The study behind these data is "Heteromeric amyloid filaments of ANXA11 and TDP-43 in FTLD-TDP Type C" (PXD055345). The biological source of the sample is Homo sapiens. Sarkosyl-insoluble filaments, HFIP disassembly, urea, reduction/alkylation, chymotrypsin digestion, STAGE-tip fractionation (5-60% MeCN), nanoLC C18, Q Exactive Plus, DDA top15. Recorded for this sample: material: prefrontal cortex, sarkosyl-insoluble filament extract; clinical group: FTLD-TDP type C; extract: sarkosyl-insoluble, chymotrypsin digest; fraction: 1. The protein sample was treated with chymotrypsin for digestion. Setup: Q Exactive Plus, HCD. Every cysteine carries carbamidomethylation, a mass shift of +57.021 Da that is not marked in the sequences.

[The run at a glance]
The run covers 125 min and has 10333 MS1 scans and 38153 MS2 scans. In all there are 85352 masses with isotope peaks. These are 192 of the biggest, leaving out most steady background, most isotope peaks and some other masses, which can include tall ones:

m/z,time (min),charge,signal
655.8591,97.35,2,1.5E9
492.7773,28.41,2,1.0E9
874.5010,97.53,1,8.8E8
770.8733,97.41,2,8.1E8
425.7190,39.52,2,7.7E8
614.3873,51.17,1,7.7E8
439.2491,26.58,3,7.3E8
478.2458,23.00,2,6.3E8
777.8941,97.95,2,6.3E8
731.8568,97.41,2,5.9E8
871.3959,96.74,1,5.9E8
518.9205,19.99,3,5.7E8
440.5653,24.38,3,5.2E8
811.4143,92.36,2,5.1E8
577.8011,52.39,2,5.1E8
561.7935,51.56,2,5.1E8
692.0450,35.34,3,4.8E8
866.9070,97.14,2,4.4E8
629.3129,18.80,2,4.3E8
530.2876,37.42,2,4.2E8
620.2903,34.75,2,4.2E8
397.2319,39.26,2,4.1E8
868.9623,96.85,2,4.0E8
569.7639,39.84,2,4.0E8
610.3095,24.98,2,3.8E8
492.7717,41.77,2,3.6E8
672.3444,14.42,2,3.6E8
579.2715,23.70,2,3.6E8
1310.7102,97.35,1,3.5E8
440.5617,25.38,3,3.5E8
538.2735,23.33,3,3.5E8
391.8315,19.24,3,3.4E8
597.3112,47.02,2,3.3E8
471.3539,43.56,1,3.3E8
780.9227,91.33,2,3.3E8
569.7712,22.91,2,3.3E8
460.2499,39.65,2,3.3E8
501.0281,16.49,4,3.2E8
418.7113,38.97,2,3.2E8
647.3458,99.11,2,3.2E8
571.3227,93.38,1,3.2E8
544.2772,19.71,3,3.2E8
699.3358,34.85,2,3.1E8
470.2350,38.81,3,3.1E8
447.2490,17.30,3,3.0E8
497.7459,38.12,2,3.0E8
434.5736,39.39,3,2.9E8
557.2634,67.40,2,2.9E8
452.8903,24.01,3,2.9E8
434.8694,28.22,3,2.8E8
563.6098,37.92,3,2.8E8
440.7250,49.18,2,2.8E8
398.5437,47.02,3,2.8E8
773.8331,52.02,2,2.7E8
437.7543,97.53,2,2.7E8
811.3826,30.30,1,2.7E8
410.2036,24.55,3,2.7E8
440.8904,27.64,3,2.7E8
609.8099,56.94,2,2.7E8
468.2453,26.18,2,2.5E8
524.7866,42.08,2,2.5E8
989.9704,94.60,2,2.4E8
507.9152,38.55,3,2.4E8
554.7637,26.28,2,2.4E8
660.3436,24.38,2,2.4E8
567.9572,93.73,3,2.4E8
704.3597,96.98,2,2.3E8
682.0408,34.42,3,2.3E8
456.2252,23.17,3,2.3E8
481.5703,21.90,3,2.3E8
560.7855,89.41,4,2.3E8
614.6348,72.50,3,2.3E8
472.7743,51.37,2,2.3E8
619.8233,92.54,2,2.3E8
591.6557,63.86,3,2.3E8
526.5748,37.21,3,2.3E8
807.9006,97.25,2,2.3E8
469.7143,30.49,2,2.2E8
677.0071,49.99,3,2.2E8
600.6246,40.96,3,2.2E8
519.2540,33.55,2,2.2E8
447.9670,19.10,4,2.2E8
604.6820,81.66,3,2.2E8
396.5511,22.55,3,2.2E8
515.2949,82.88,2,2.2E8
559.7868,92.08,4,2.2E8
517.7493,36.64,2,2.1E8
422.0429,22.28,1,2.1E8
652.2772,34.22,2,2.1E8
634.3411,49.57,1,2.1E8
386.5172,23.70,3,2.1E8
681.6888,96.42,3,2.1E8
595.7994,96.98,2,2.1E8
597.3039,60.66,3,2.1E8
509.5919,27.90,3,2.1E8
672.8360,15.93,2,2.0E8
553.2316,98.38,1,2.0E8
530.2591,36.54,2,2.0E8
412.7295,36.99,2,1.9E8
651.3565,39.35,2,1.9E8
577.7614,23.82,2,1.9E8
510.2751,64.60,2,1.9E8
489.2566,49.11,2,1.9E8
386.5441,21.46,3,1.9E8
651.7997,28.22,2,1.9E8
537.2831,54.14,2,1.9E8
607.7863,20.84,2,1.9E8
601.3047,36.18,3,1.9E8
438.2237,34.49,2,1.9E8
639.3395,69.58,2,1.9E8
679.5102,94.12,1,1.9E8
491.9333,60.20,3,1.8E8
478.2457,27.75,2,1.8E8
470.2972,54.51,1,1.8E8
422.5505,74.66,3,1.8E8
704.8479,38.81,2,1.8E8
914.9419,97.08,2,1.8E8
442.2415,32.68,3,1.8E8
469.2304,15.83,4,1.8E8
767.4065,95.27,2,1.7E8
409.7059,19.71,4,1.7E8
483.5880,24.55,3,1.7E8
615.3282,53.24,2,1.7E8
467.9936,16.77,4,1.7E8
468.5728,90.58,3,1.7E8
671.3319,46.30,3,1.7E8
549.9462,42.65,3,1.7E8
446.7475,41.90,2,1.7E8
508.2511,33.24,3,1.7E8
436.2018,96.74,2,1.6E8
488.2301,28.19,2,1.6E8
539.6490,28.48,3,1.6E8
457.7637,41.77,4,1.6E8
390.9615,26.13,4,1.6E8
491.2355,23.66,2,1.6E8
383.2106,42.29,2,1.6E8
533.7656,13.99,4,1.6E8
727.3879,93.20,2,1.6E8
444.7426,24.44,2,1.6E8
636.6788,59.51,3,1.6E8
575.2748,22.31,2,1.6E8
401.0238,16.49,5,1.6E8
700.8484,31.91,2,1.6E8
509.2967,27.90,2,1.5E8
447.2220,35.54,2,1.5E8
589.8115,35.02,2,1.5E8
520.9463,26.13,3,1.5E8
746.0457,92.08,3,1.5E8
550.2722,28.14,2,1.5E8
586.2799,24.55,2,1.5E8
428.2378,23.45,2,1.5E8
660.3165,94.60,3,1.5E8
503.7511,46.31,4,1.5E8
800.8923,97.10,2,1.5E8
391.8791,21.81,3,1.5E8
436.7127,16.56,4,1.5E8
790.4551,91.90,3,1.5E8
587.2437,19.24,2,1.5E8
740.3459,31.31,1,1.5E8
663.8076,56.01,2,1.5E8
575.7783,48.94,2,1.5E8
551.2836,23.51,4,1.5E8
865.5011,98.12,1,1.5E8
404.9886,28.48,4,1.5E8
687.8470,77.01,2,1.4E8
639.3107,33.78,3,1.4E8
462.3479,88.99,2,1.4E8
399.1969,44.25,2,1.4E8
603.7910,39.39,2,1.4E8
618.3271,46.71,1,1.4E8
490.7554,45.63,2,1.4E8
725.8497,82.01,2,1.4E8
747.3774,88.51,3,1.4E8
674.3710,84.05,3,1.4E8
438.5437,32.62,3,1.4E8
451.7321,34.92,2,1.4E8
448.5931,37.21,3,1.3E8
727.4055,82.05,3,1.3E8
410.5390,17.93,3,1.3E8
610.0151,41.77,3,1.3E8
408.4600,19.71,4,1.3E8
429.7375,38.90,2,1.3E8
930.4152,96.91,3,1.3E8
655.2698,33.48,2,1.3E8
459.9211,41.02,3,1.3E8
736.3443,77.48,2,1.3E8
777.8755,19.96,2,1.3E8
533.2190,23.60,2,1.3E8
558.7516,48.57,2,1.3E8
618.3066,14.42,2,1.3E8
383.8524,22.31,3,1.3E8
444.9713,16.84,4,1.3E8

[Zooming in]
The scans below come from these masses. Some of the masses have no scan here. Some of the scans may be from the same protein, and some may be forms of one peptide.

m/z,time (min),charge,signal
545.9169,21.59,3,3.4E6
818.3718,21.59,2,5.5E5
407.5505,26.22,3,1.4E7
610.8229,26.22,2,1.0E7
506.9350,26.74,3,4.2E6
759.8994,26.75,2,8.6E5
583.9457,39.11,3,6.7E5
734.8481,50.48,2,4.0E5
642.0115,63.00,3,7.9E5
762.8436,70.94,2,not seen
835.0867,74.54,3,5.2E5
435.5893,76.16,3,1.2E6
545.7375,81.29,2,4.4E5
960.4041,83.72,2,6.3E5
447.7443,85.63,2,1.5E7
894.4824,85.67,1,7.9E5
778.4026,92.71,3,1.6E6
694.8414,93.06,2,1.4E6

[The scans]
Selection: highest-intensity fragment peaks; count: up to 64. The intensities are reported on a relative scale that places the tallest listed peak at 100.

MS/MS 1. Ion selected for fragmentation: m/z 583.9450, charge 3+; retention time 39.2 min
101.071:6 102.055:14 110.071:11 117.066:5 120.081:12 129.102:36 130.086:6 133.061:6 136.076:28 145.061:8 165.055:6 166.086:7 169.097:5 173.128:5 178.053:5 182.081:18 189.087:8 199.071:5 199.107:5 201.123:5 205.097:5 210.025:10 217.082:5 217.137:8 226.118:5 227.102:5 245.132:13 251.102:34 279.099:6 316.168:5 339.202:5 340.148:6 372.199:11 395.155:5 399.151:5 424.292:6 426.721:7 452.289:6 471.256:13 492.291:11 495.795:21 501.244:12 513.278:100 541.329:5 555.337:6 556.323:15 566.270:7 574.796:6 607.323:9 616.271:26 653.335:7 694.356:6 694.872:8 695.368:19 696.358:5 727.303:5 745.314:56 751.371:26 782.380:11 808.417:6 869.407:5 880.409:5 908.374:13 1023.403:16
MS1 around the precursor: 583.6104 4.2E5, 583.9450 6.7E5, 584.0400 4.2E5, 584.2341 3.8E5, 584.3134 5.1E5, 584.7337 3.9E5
Peptide: TRNPPSESEGSDGRFL picked at isotope +1 [probable, 90%]
From: Phosphatidylinositol 5-phosphate 4-kinase type-2 gamma (PIP4K2C, Q8TBX8)
Interpreted peaks: Imm-E (102.055) | Imm-F (120.081) | b3 (372.199) | y4 (492.291) | y5 (607.323) | b6 (653.335) | y6 (694.356) | y7 (751.371) | b7 (782.380) | b8 (869.407) | y8 (880.409)

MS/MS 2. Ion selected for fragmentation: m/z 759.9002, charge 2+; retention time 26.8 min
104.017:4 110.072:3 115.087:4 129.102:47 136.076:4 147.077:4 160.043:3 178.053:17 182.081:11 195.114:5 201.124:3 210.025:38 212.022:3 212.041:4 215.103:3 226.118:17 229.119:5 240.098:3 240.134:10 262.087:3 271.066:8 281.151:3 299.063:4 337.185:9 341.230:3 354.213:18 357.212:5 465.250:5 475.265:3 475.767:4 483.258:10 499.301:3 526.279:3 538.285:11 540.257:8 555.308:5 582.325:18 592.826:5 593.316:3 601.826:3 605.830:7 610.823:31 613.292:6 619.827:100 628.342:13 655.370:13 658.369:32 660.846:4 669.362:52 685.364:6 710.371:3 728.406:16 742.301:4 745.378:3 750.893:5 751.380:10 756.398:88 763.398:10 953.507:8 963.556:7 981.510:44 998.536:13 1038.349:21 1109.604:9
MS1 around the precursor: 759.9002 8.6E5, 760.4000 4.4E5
Peptide: AIRSAEGAPQKEVY [confident, 99%]
From: Phosphatidylinositol 5-phosphate 4-kinase type-2 gamma (PIP4K2C, Q8TBX8)
Interpreted peaks: Imm-Y (136.076) | y1 (182.081) | EV-CO internal (201.124) | PQ internal (226.118) | EV internal (229.119) | y2 (281.151) | b3 (341.230) | PQK internal (354.213) | KEV internal (357.212) | PQKE internal (483.258) | b5 (499.301) | y4 (538.285) | b11^2 (555.308) | PQKEV internal (582.325) | b12-H2O^2 (610.823) | b12^2 (619.827) | b6 (628.342) | b13-NH3^2 (660.846) | b13^2 (669.362) | b7 (685.364) | a8 (728.406) | prec-H2O^2 (750.893) | prec-NH3^2 (751.380) | b8 (756.398) | y6 (763.398) | b10 (981.510) | b11 (1109.604)

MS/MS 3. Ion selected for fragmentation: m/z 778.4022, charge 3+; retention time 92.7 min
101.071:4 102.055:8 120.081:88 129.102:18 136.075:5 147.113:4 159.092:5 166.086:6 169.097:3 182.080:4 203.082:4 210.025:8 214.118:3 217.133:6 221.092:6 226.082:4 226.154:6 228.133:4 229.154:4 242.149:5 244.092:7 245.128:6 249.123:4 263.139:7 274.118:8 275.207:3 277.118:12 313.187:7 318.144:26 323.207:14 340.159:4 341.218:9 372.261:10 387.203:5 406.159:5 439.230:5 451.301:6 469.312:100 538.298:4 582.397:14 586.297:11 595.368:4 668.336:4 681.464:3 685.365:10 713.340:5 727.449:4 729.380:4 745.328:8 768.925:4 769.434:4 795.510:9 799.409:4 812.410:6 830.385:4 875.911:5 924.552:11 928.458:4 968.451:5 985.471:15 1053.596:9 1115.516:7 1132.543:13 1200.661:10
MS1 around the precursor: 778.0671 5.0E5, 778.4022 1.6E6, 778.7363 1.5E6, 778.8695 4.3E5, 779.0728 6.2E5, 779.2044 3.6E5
Peptide: FPAGNVVNEGFFEENVLPPKK picked at isotope +1 [confident, 98%]
From: Golgi-associated plant pathogenesis-related protein 1 (GLIPR2, Q9H4G4)
Interpreted peaks: Imm-E (102.055) | Imm-F (120.081) | y1-H2O (129.102) | y1 (147.113) | PA internal (169.097) | NV internal (214.118) | a2 (217.133) | NE-H2O internal (226.082) | PK internal (226.154) | NE internal (244.092) | b2 (245.128) | FE-CO internal (249.123) | y2 (275.207) | FE internal (277.118) | NVV internal (313.187) | PPK internal (323.207) | PAGN internal (340.159) | y3 (372.261) | FEE internal (406.159) | PAGNV internal (439.230) | y4-H2O (451.301) | y4 (469.312) | PAGNVV internal (538.298) | y5 (582.397) | b6 (586.297) | b7-NH3 (668.336) | y6 (681.464) | b7 (685.365) | y7 (795.510) | b8 (799.409) | y8 (924.552) | b9 (928.458) | b10-NH3 (968.451) | b10 (985.471) | y9 (1053.596) | b11-NH3 (1115.516) | b11 (1132.543) | y10 (1200.661)

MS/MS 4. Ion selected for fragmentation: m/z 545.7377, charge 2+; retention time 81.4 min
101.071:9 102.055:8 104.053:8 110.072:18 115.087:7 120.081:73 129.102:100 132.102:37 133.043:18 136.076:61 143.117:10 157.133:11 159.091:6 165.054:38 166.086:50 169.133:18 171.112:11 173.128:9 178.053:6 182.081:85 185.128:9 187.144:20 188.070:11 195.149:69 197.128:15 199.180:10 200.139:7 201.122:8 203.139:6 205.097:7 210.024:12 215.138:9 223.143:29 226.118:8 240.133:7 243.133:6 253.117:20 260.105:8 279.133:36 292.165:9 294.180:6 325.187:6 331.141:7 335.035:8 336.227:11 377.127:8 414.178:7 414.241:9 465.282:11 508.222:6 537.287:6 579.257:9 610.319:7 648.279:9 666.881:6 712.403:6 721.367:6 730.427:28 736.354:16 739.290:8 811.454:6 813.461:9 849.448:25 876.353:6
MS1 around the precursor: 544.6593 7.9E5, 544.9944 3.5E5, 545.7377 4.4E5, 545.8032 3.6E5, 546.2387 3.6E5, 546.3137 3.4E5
Peptide: FSCIACVAY [confident, 99%]
From: Myeloid-associated differentiation marker (MYADM, Q96S97)
Interpreted peaks: Imm-F (120.081) | Imm-C(cam) (133.043) | Imm-Y (136.076) | y1 (182.081) | y2 (253.117) | ACV internal (331.141) | b3-H2O (377.127) | b4 (508.222) | b5 (579.257) | b6 (739.290)

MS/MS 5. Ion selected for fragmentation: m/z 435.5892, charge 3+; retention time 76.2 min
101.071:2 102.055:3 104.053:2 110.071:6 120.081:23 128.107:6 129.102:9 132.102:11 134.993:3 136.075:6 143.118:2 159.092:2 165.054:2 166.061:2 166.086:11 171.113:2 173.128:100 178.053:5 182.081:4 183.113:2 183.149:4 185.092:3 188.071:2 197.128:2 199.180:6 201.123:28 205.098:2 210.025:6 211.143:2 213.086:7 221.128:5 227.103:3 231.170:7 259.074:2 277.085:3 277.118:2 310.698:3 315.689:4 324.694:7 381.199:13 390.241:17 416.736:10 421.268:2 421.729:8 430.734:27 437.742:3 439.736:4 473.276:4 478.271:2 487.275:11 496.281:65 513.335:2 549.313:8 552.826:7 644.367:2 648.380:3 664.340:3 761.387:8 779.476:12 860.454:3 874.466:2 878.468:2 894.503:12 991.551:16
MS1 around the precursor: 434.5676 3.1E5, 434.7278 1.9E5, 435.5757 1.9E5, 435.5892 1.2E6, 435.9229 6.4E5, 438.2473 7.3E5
Peptide: SIIPDYRTKVL [confident, 98%]
From: Nischarin (NISCH, Q9Y2I1)
Interpreted peaks: y1 (132.102) | Imm-Y (136.075) | a2 (173.128) | b2-H2O (183.113) | IP-CO internal (183.149) | PD-CO internal (185.092) | b2 (201.123) | IP internal (211.143) | PD internal (213.086) | y2 (231.170) | y6^2 (390.241) | y8-H2O^2 (487.275) | y8^2 (496.281) | YRTK internal (549.313) | y9^2 (552.826) | PDYRTK internal (761.387) | y6 (779.476) | y7 (894.503) | y8 (991.551)

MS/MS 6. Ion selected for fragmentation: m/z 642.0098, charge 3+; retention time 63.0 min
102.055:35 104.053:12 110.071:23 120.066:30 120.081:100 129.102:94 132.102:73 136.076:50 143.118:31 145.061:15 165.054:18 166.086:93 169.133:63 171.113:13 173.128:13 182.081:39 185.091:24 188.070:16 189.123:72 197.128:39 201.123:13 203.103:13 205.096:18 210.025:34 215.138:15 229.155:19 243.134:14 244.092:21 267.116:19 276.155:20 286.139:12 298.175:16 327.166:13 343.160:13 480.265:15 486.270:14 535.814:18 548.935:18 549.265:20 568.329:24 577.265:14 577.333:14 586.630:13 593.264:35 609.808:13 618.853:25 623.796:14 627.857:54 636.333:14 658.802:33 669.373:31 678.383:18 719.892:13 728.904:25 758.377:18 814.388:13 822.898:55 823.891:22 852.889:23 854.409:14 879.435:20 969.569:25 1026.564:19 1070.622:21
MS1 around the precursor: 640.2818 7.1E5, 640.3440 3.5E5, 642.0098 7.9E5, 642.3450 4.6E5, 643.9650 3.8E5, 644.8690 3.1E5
Peptide: PVTVTRTTITTTTTSSSGL [probable, 90%]
From: Myeloid-associated differentiation marker (MYADM, Q96S97)
Interpreted peaks: y1 (132.102) | a2 (169.133) | y2-H2O (171.113) | y2 (189.123) | b2 (197.128) | y3 (276.155) | b3 (298.175) | b10^2 (535.814) | b11-H2O^2 (577.333) | b12-H2O^2 (627.857) | prec-NH3^3 (636.333) | b13-H2O^2 (678.383) | b14-H2O^2 (728.904) | y9 (854.409) | b9 (969.569) | b10 (1070.622)

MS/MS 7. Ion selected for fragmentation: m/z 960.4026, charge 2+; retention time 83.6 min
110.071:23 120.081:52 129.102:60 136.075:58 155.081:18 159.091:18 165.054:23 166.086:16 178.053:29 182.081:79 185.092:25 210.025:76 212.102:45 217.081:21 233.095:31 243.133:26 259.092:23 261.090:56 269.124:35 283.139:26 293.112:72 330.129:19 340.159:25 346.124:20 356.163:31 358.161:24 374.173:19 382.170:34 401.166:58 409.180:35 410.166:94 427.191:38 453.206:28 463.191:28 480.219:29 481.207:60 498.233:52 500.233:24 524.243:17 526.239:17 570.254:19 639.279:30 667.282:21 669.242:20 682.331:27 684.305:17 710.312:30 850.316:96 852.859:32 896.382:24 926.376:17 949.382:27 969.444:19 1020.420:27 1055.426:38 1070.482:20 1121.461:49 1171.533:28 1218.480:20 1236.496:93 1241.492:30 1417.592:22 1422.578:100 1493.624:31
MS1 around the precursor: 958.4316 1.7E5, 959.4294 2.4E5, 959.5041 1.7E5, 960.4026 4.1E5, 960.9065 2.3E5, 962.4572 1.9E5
Peptide: ASGPNAWDTAVHDASEEY [confident, 99%]
From: Transmembrane protein 222 (TMEM222, Q9H0R3)
Interpreted peaks: Imm-H (110.071) | Imm-Y (136.075) | GP internal (155.081) | Imm-W (159.091) | y1 (182.081) | PN internal (212.102) | DT internal (217.081) | EE internal (259.092) | GPN internal (269.124) | PNA internal (283.139) | y2-H2O (293.112) | GPNA internal (340.159) | SEE internal (346.124) | b5-H2O (409.180) | b5-NH3 (410.166) | b5 (427.191) | b6-H2O (480.219) | b6-NH3 (481.207) | b6 (498.233) | b7-NH3 (667.282) | b7 (684.305) | y7 (850.316) | y15^2 (852.859) | y8 (949.382) | y9 (1020.420) | b11 (1070.482) | y10 (1121.461) | y11-H2O (1218.480) | y11 (1236.496) | y12 (1422.578) | y13 (1493.624)

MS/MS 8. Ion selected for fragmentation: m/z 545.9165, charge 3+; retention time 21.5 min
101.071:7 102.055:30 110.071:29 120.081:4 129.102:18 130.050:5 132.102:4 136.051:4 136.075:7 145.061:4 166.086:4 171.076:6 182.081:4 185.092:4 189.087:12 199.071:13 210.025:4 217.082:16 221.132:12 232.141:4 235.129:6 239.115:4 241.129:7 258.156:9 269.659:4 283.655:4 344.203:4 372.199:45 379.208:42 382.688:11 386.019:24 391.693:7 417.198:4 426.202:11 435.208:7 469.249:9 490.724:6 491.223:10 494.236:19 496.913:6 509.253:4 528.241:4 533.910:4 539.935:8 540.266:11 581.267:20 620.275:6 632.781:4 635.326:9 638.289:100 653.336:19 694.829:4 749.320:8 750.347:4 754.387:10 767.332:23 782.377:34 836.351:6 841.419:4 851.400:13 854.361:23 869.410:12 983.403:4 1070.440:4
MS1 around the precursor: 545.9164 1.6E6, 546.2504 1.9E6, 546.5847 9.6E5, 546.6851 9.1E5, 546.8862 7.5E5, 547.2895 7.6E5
Peptide: TRNPPSESEGSDGRF [confident, 99%]
From: Phosphatidylinositol 5-phosphate 4-kinase type-2 gamma (PIP4K2C, Q8TBX8)
Interpreted peaks: Imm-E (102.055) | Imm-F (120.081) | GS internal (145.061) | y1 (166.086) | PS internal (185.092) | SE-CO internal (189.087) | SE-H2O internal (199.071) | SE internal (217.082) | b4^2 (235.129) | b2-NH3 (241.129) | b2 (258.156) | b5^2 (283.655) | a3 (344.203) | b3 (372.199) | y3 (379.208) | b7-H2O^2 (382.688) | b7^2 (391.693) | b8-H2O^2 (426.202) | b8^2 (435.208) | b4 (469.249) | b9-H2O^2 (490.724) | y4 (494.236) | b10^2 (528.241) | y5 (581.267) | y6-H2O (620.275) | y12^2 (632.781) | b6-H2O (635.326) | y6 (638.289) | b6 (653.336) | y7-H2O (749.320) | a7 (754.387) | y7 (767.332) | b7 (782.377) | y8-H2O (836.351) | a8 (841.419) | b8-H2O (851.400) | y8 (854.361) | b8 (869.410) | y9 (983.403) | y10 (1070.440)

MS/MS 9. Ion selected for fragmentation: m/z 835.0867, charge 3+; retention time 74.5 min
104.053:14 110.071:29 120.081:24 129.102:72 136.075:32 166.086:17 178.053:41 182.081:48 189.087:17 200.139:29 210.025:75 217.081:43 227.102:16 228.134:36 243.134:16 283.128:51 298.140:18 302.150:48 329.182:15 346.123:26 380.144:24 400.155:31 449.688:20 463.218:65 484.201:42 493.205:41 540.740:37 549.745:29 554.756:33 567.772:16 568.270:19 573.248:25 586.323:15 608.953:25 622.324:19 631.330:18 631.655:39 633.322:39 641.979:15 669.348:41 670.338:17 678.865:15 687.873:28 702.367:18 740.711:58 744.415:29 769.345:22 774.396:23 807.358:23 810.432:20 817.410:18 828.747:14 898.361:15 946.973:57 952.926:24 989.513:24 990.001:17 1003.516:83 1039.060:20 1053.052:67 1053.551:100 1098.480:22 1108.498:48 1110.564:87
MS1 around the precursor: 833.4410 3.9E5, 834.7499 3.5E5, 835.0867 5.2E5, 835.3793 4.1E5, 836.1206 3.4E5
Peptide: GPEREAEPAKEARVVGSELVDTY picked at isotope +1 [probable, 90%]
From: Nischarin (NISCH, Q9Y2I1)
Interpreted peaks: Imm-Y (136.075) | y1 (182.081) | y2 (283.128) | AEP internal (298.140) | AKE internal (329.182) | y3-H2O (380.144) | b7 (769.345) | b15^2 (810.432) | prec-H2O^3 (828.747) | b18^2 (946.973) | b19^2 (1003.516) | b20^2 (1053.052) | b20^2 13C (1053.551) | b21^2 (1110.564)

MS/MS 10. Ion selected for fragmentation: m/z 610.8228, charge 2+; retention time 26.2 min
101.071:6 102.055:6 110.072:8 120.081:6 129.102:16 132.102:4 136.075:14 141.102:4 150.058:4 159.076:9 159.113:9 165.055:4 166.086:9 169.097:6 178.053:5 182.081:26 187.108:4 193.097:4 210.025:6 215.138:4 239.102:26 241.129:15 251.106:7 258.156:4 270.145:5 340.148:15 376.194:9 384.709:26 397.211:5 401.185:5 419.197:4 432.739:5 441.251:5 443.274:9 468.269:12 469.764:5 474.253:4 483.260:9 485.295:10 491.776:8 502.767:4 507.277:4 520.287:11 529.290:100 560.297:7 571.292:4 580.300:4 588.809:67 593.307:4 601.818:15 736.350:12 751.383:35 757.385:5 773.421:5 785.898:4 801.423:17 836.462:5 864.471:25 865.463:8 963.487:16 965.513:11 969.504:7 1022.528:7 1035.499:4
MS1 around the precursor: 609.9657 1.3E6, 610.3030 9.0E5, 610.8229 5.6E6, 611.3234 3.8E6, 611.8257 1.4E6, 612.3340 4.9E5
Peptide: TRARPGEITGY [confident, 99%]
From: Myeloid-associated differentiation marker (MYADM, Q96S97)
Interpreted peaks: Imm-E (102.055) | Imm-Y (136.075) | TG internal (159.076) | y1 (182.081) | IT internal (215.138) | y2 (239.102) | b2-NH3 (241.129) | b2 (258.156) | y3 (340.148) | b7-NH3^2 (376.194) | b7^2 (384.709) | PGEI internal (397.211) | b8-NH3^2 (432.739) | b8^2 (441.251) | b4-NH3 (468.269) | b9-NH3^2 (483.260) | b4 (485.295) | b9^2 (491.776) | b10^2 (520.287) | y10^2 (560.297) | prec-H2O^2 (601.818) | y7 (736.350) | b7-NH3 (751.383) | b8-NH3 (864.471) | y9 (963.487) | b9-NH3 (965.513) | b10-NH3 (1022.528)

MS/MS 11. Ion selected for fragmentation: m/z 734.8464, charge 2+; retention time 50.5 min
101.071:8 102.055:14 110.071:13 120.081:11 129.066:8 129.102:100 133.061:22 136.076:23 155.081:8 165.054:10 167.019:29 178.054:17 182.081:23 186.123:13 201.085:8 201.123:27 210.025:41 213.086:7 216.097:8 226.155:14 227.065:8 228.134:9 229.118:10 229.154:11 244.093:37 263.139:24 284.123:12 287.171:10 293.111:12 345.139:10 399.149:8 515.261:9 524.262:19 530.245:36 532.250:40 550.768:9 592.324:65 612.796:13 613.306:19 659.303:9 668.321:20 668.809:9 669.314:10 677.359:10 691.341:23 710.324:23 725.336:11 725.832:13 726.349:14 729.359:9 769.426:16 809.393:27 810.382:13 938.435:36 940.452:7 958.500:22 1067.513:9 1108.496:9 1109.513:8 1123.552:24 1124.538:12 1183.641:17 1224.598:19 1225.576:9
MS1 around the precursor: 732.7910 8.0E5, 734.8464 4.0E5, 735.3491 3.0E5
Peptide: DQTGKEVADRWY picked at isotope +1 [confident, 99%]
From: Golgi-associated plant pathogenesis-related protein 1 (GLIPR2, Q9H4G4)
Interpreted peaks: Imm-Q (101.071) | Imm-E (102.055) | Imm-Y (136.076) | y1 (182.081) | a2 (216.097) | b2-NH3 (227.065) | b2 (244.093) | TGK internal (287.171) | b3 (345.139) | y3 (524.262) | b10^2 (550.768) | b6 (659.303) | y11-NH3^2 (668.321) | y5 (710.324) | prec-H2O^2 (725.336) | prec-NH3^2 (725.832) | y6 (809.393) | y7 (938.435) | y9 (1123.552) | y10 (1224.598)

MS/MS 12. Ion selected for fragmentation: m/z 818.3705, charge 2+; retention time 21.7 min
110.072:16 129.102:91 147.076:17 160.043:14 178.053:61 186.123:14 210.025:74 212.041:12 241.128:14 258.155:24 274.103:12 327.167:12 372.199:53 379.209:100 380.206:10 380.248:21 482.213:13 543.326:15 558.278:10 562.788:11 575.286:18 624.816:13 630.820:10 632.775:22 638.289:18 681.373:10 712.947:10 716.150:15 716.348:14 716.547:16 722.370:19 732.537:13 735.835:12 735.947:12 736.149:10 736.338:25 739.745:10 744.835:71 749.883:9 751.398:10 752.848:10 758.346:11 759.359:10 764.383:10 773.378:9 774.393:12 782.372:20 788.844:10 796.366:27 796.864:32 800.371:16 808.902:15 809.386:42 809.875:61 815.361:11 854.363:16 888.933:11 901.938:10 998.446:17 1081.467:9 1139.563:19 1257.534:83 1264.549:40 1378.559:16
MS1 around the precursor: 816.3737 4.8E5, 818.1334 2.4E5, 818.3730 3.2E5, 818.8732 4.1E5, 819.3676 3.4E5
Same neutral mass as scan 8, in a different charge state and at about the same time. Recurring here: scan 8's b2, b3, b7, y3, y6, y8 and y12^2.
Peptide: TRNPPSESEGSDGRF [probable, 90%]
From: Phosphatidylinositol 5-phosphate 4-kinase type-2 gamma (PIP4K2C, Q8TBX8)
Interpreted peaks: b2-NH3 (241.128) | b2 (258.155) | SEG internal (274.103) | b3 (372.199) | y3 (379.209) | y12^2 (632.775) | y6 (638.289) | b14^2 (735.835) | b7 (782.372) | y8 (854.363) | b9 (998.446) | b12 (1257.534) | y12 (1264.549)

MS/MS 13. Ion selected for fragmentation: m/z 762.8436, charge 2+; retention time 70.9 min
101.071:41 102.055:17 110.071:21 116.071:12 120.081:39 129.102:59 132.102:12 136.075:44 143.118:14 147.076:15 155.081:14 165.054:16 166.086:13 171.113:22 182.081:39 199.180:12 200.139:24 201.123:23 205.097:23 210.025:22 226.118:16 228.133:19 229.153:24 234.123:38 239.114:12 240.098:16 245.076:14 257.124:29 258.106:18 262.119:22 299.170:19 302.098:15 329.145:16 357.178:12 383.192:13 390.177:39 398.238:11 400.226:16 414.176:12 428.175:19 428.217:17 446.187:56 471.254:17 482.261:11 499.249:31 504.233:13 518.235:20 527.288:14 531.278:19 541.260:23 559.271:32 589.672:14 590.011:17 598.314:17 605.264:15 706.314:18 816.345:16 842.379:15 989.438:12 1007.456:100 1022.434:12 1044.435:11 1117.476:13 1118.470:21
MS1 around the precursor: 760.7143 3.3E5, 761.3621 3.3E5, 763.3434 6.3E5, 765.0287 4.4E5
Peptide: NFQQPGFTSGTGHF [confident, 99%]
From: Golgi-associated plant pathogenesis-related protein 1 (GLIPR2, Q9H4G4)
Interpreted peaks: Imm-Q (101.071) | Imm-H (110.071) | Imm-F (120.081) | y1 (166.086) | a2 (234.123) | b2 (262.119) | b3 (390.177) | y10^2 (504.233) | b4 (518.235) | y6 (605.264) | y7 (706.314) | b9-H2O (989.438) | b9 (1007.456)

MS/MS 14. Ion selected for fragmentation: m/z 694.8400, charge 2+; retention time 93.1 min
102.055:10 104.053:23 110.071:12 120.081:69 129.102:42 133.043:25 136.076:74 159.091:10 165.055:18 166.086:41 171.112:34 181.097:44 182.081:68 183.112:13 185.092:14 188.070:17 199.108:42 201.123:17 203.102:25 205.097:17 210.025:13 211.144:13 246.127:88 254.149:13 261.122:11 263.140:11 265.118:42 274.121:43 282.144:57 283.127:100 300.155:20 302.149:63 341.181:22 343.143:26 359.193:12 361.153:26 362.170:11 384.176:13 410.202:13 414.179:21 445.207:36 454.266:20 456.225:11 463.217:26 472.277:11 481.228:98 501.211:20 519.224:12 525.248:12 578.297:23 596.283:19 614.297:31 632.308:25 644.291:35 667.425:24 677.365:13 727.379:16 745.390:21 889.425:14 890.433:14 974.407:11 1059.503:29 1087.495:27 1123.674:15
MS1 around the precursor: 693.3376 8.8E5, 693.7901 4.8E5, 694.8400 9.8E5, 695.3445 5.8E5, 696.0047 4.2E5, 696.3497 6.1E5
Peptide: CLSASIIYPTTY [confident, 99%]
From: Myeloid-associated differentiation marker (MYADM, Q96S97)
Interpreted peaks: a1 (133.043) | Imm-Y (136.076) | PT-CO internal (171.112) | PT-H2O internal (181.097) | y1 (182.081) | LS-H2O internal (183.112) | TT-H2O internal (185.092) | PT internal (199.108) | LS internal (201.123) | TT internal (203.102) | a2 (246.127) | YP internal (261.122) | y2-H2O (265.118) | b2 (274.121) | PTT-H2O internal (282.144) | y2 (283.127) | PTT internal (300.155) | b3-H2O (343.143) | LSAS internal (359.193) | b3 (361.153) | YPT internal (362.170) | y3 (384.176) | b4-H2O (414.179) | y4-H2O (463.217) | y4 (481.228) | b5-H2O (501.211) | b5 (519.224) | b6-H2O (614.297) | b6 (632.308) | y5 (644.291) | b7-H2O (727.379) | b7 (745.390)

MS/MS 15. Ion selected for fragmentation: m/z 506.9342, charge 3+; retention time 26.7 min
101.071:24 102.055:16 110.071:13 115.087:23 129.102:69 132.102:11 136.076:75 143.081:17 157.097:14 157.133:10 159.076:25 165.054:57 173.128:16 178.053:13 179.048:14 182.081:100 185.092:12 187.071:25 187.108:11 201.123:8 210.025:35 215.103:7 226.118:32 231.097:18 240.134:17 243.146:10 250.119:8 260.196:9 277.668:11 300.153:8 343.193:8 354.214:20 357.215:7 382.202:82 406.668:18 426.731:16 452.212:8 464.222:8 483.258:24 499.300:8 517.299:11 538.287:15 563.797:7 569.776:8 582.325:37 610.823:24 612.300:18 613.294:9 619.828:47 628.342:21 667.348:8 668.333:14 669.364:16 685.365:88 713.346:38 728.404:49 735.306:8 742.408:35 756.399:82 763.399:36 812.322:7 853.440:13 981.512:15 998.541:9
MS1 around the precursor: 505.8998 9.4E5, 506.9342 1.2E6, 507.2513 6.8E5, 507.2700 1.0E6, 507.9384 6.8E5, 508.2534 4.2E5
Same neutral mass as scan 2, at another charge and at about the same time. The peaks in common include scan 2's b7, b8, b10, b12^2, b13^2, y1, y4 and y6.
Peptide: AIRSAEGAPQKEVY [confident, 99%]
From: Phosphatidylinositol 5-phosphate 4-kinase type-2 gamma (PIP4K2C, Q8TBX8)
Interpreted peaks: Imm-Q (101.071) | Imm-E (102.055) | Imm-Y (136.076) | a2 (157.133) | SA internal (159.076) | y1 (182.081) | EG internal (187.071) | PQ internal (226.118) | PQK internal (354.214) | KEV internal (357.215) | y6^2 (382.202) | y13^3 (483.258) | b5 (499.300) | y4 (538.287) | PQKEV internal (582.325) | b12-H2O^2 (610.823) | b12^2 (619.828) | b6 (628.342) | b7-H2O (667.348) | b7-NH3 (668.333) | b13^2 (669.364) | b7 (685.365) | a8 (728.404) | b8 (756.399) | y6 (763.399) | b10 (981.512)

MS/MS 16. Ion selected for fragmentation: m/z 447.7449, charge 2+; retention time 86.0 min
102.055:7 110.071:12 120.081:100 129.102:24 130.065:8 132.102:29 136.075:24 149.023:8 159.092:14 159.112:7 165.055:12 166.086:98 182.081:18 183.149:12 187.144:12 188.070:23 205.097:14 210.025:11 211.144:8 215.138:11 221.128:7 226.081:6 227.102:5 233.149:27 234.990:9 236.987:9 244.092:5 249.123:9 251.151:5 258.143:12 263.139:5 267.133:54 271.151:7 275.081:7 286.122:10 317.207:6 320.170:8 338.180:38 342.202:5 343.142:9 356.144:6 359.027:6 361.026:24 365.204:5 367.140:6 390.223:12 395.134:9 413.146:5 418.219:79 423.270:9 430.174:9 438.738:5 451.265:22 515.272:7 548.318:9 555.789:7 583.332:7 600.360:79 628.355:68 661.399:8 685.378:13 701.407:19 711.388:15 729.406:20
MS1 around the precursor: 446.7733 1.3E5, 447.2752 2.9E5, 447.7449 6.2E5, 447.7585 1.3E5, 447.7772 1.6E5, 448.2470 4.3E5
Peptide: RNFPITF [confident, 98%]
From: Myeloid-associated differentiation marker (MYADM, Q96S97)
Interpreted peaks: Imm-F (120.081) | y1 (166.086) | PI-CO internal (183.149) | IT-CO internal (187.144) | PI internal (211.144) | IT internal (215.138) | y2-H2O (249.123) | b4^2 (258.143) | y2 (267.133) | b2 (271.151) | b6^2 (365.204) | a3 (390.223) | b3 (418.219) | prec-H2O^2 (438.738) | b4 (515.272) | a5 (600.360) | b5 (628.355) | a6 (701.407) | b6-H2O (711.388) | b6 (729.406)

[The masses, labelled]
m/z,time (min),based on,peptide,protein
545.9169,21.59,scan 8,TRNPPSESEGSDGRF,PIP4K2C
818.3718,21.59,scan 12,TRNPPSESEGSDGRF,PIP4K2C
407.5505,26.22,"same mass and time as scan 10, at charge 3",TRARPGEITGY,MYADM
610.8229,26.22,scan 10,TRARPGEITGY,MYADM
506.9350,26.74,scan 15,AIRSAEGAPQKEVY,PIP4K2C
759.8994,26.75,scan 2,AIRSAEGAPQKEVY,PIP4K2C
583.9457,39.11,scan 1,TRNPPSESEGSDGRFL picked at isotope +1,PIP4K2C
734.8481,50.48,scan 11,DQTGKEVADRWY picked at isotope +1,GLIPR2
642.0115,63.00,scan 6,PVTVTRTTITTTTTSSSGL,MYADM
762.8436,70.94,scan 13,NFQQPGFTSGTGHF,GLIPR2
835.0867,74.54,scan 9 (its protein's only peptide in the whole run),GPEREAEPAKEARVVGSELVDTY picked at isotope +1,NISCH (rests on one peptide)
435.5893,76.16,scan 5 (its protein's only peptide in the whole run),SIIPDYRTKVL,NISCH (rests on one peptide)
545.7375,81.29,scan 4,FSCIACVAY,MYADM
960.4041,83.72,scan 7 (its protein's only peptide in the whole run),ASGPNAWDTAVHDASEEY,TMEM222 (rests on one peptide)
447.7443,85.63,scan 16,RNFPITF,MYADM
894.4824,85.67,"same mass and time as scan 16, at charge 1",RNFPITF,MYADM
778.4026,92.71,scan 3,FPAGNVVNEGFFEENVLPPKK picked at isotope +1,GLIPR2
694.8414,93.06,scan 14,CLSASIIYPTTY,MYADM

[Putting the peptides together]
- Scans 1, 2, 8, 12 and 15: 3 peptides of Phosphatidylinositol 5-phosphate 4-kinase type-2 gamma (PIP4K2C, Q8TBX8). These scans cover residues 127-142 and 355-368 of its 421 residues.
- Scans 3, 11 and 13: 3 peptides of Golgi-associated plant pathogenesis-related protein 1 (GLIPR2, Q9H4G4). These scans cover residues 73-84, 91-104 and 134-154 of its 154 residues.
- Scans 4, 6, 10, 14 and 16: 5 peptides of Myeloid-associated differentiation marker (MYADM, Q96S97). These scans cover residues 2-20, 99-105, 113-124, 143-151 and 158-168 of its 322 residues.
- Scans 5 and 9: 2 peptides of Nischarin (NISCH, Q9Y2I1). These scans cover residues 8-30 and 415-425 of its 1504 residues.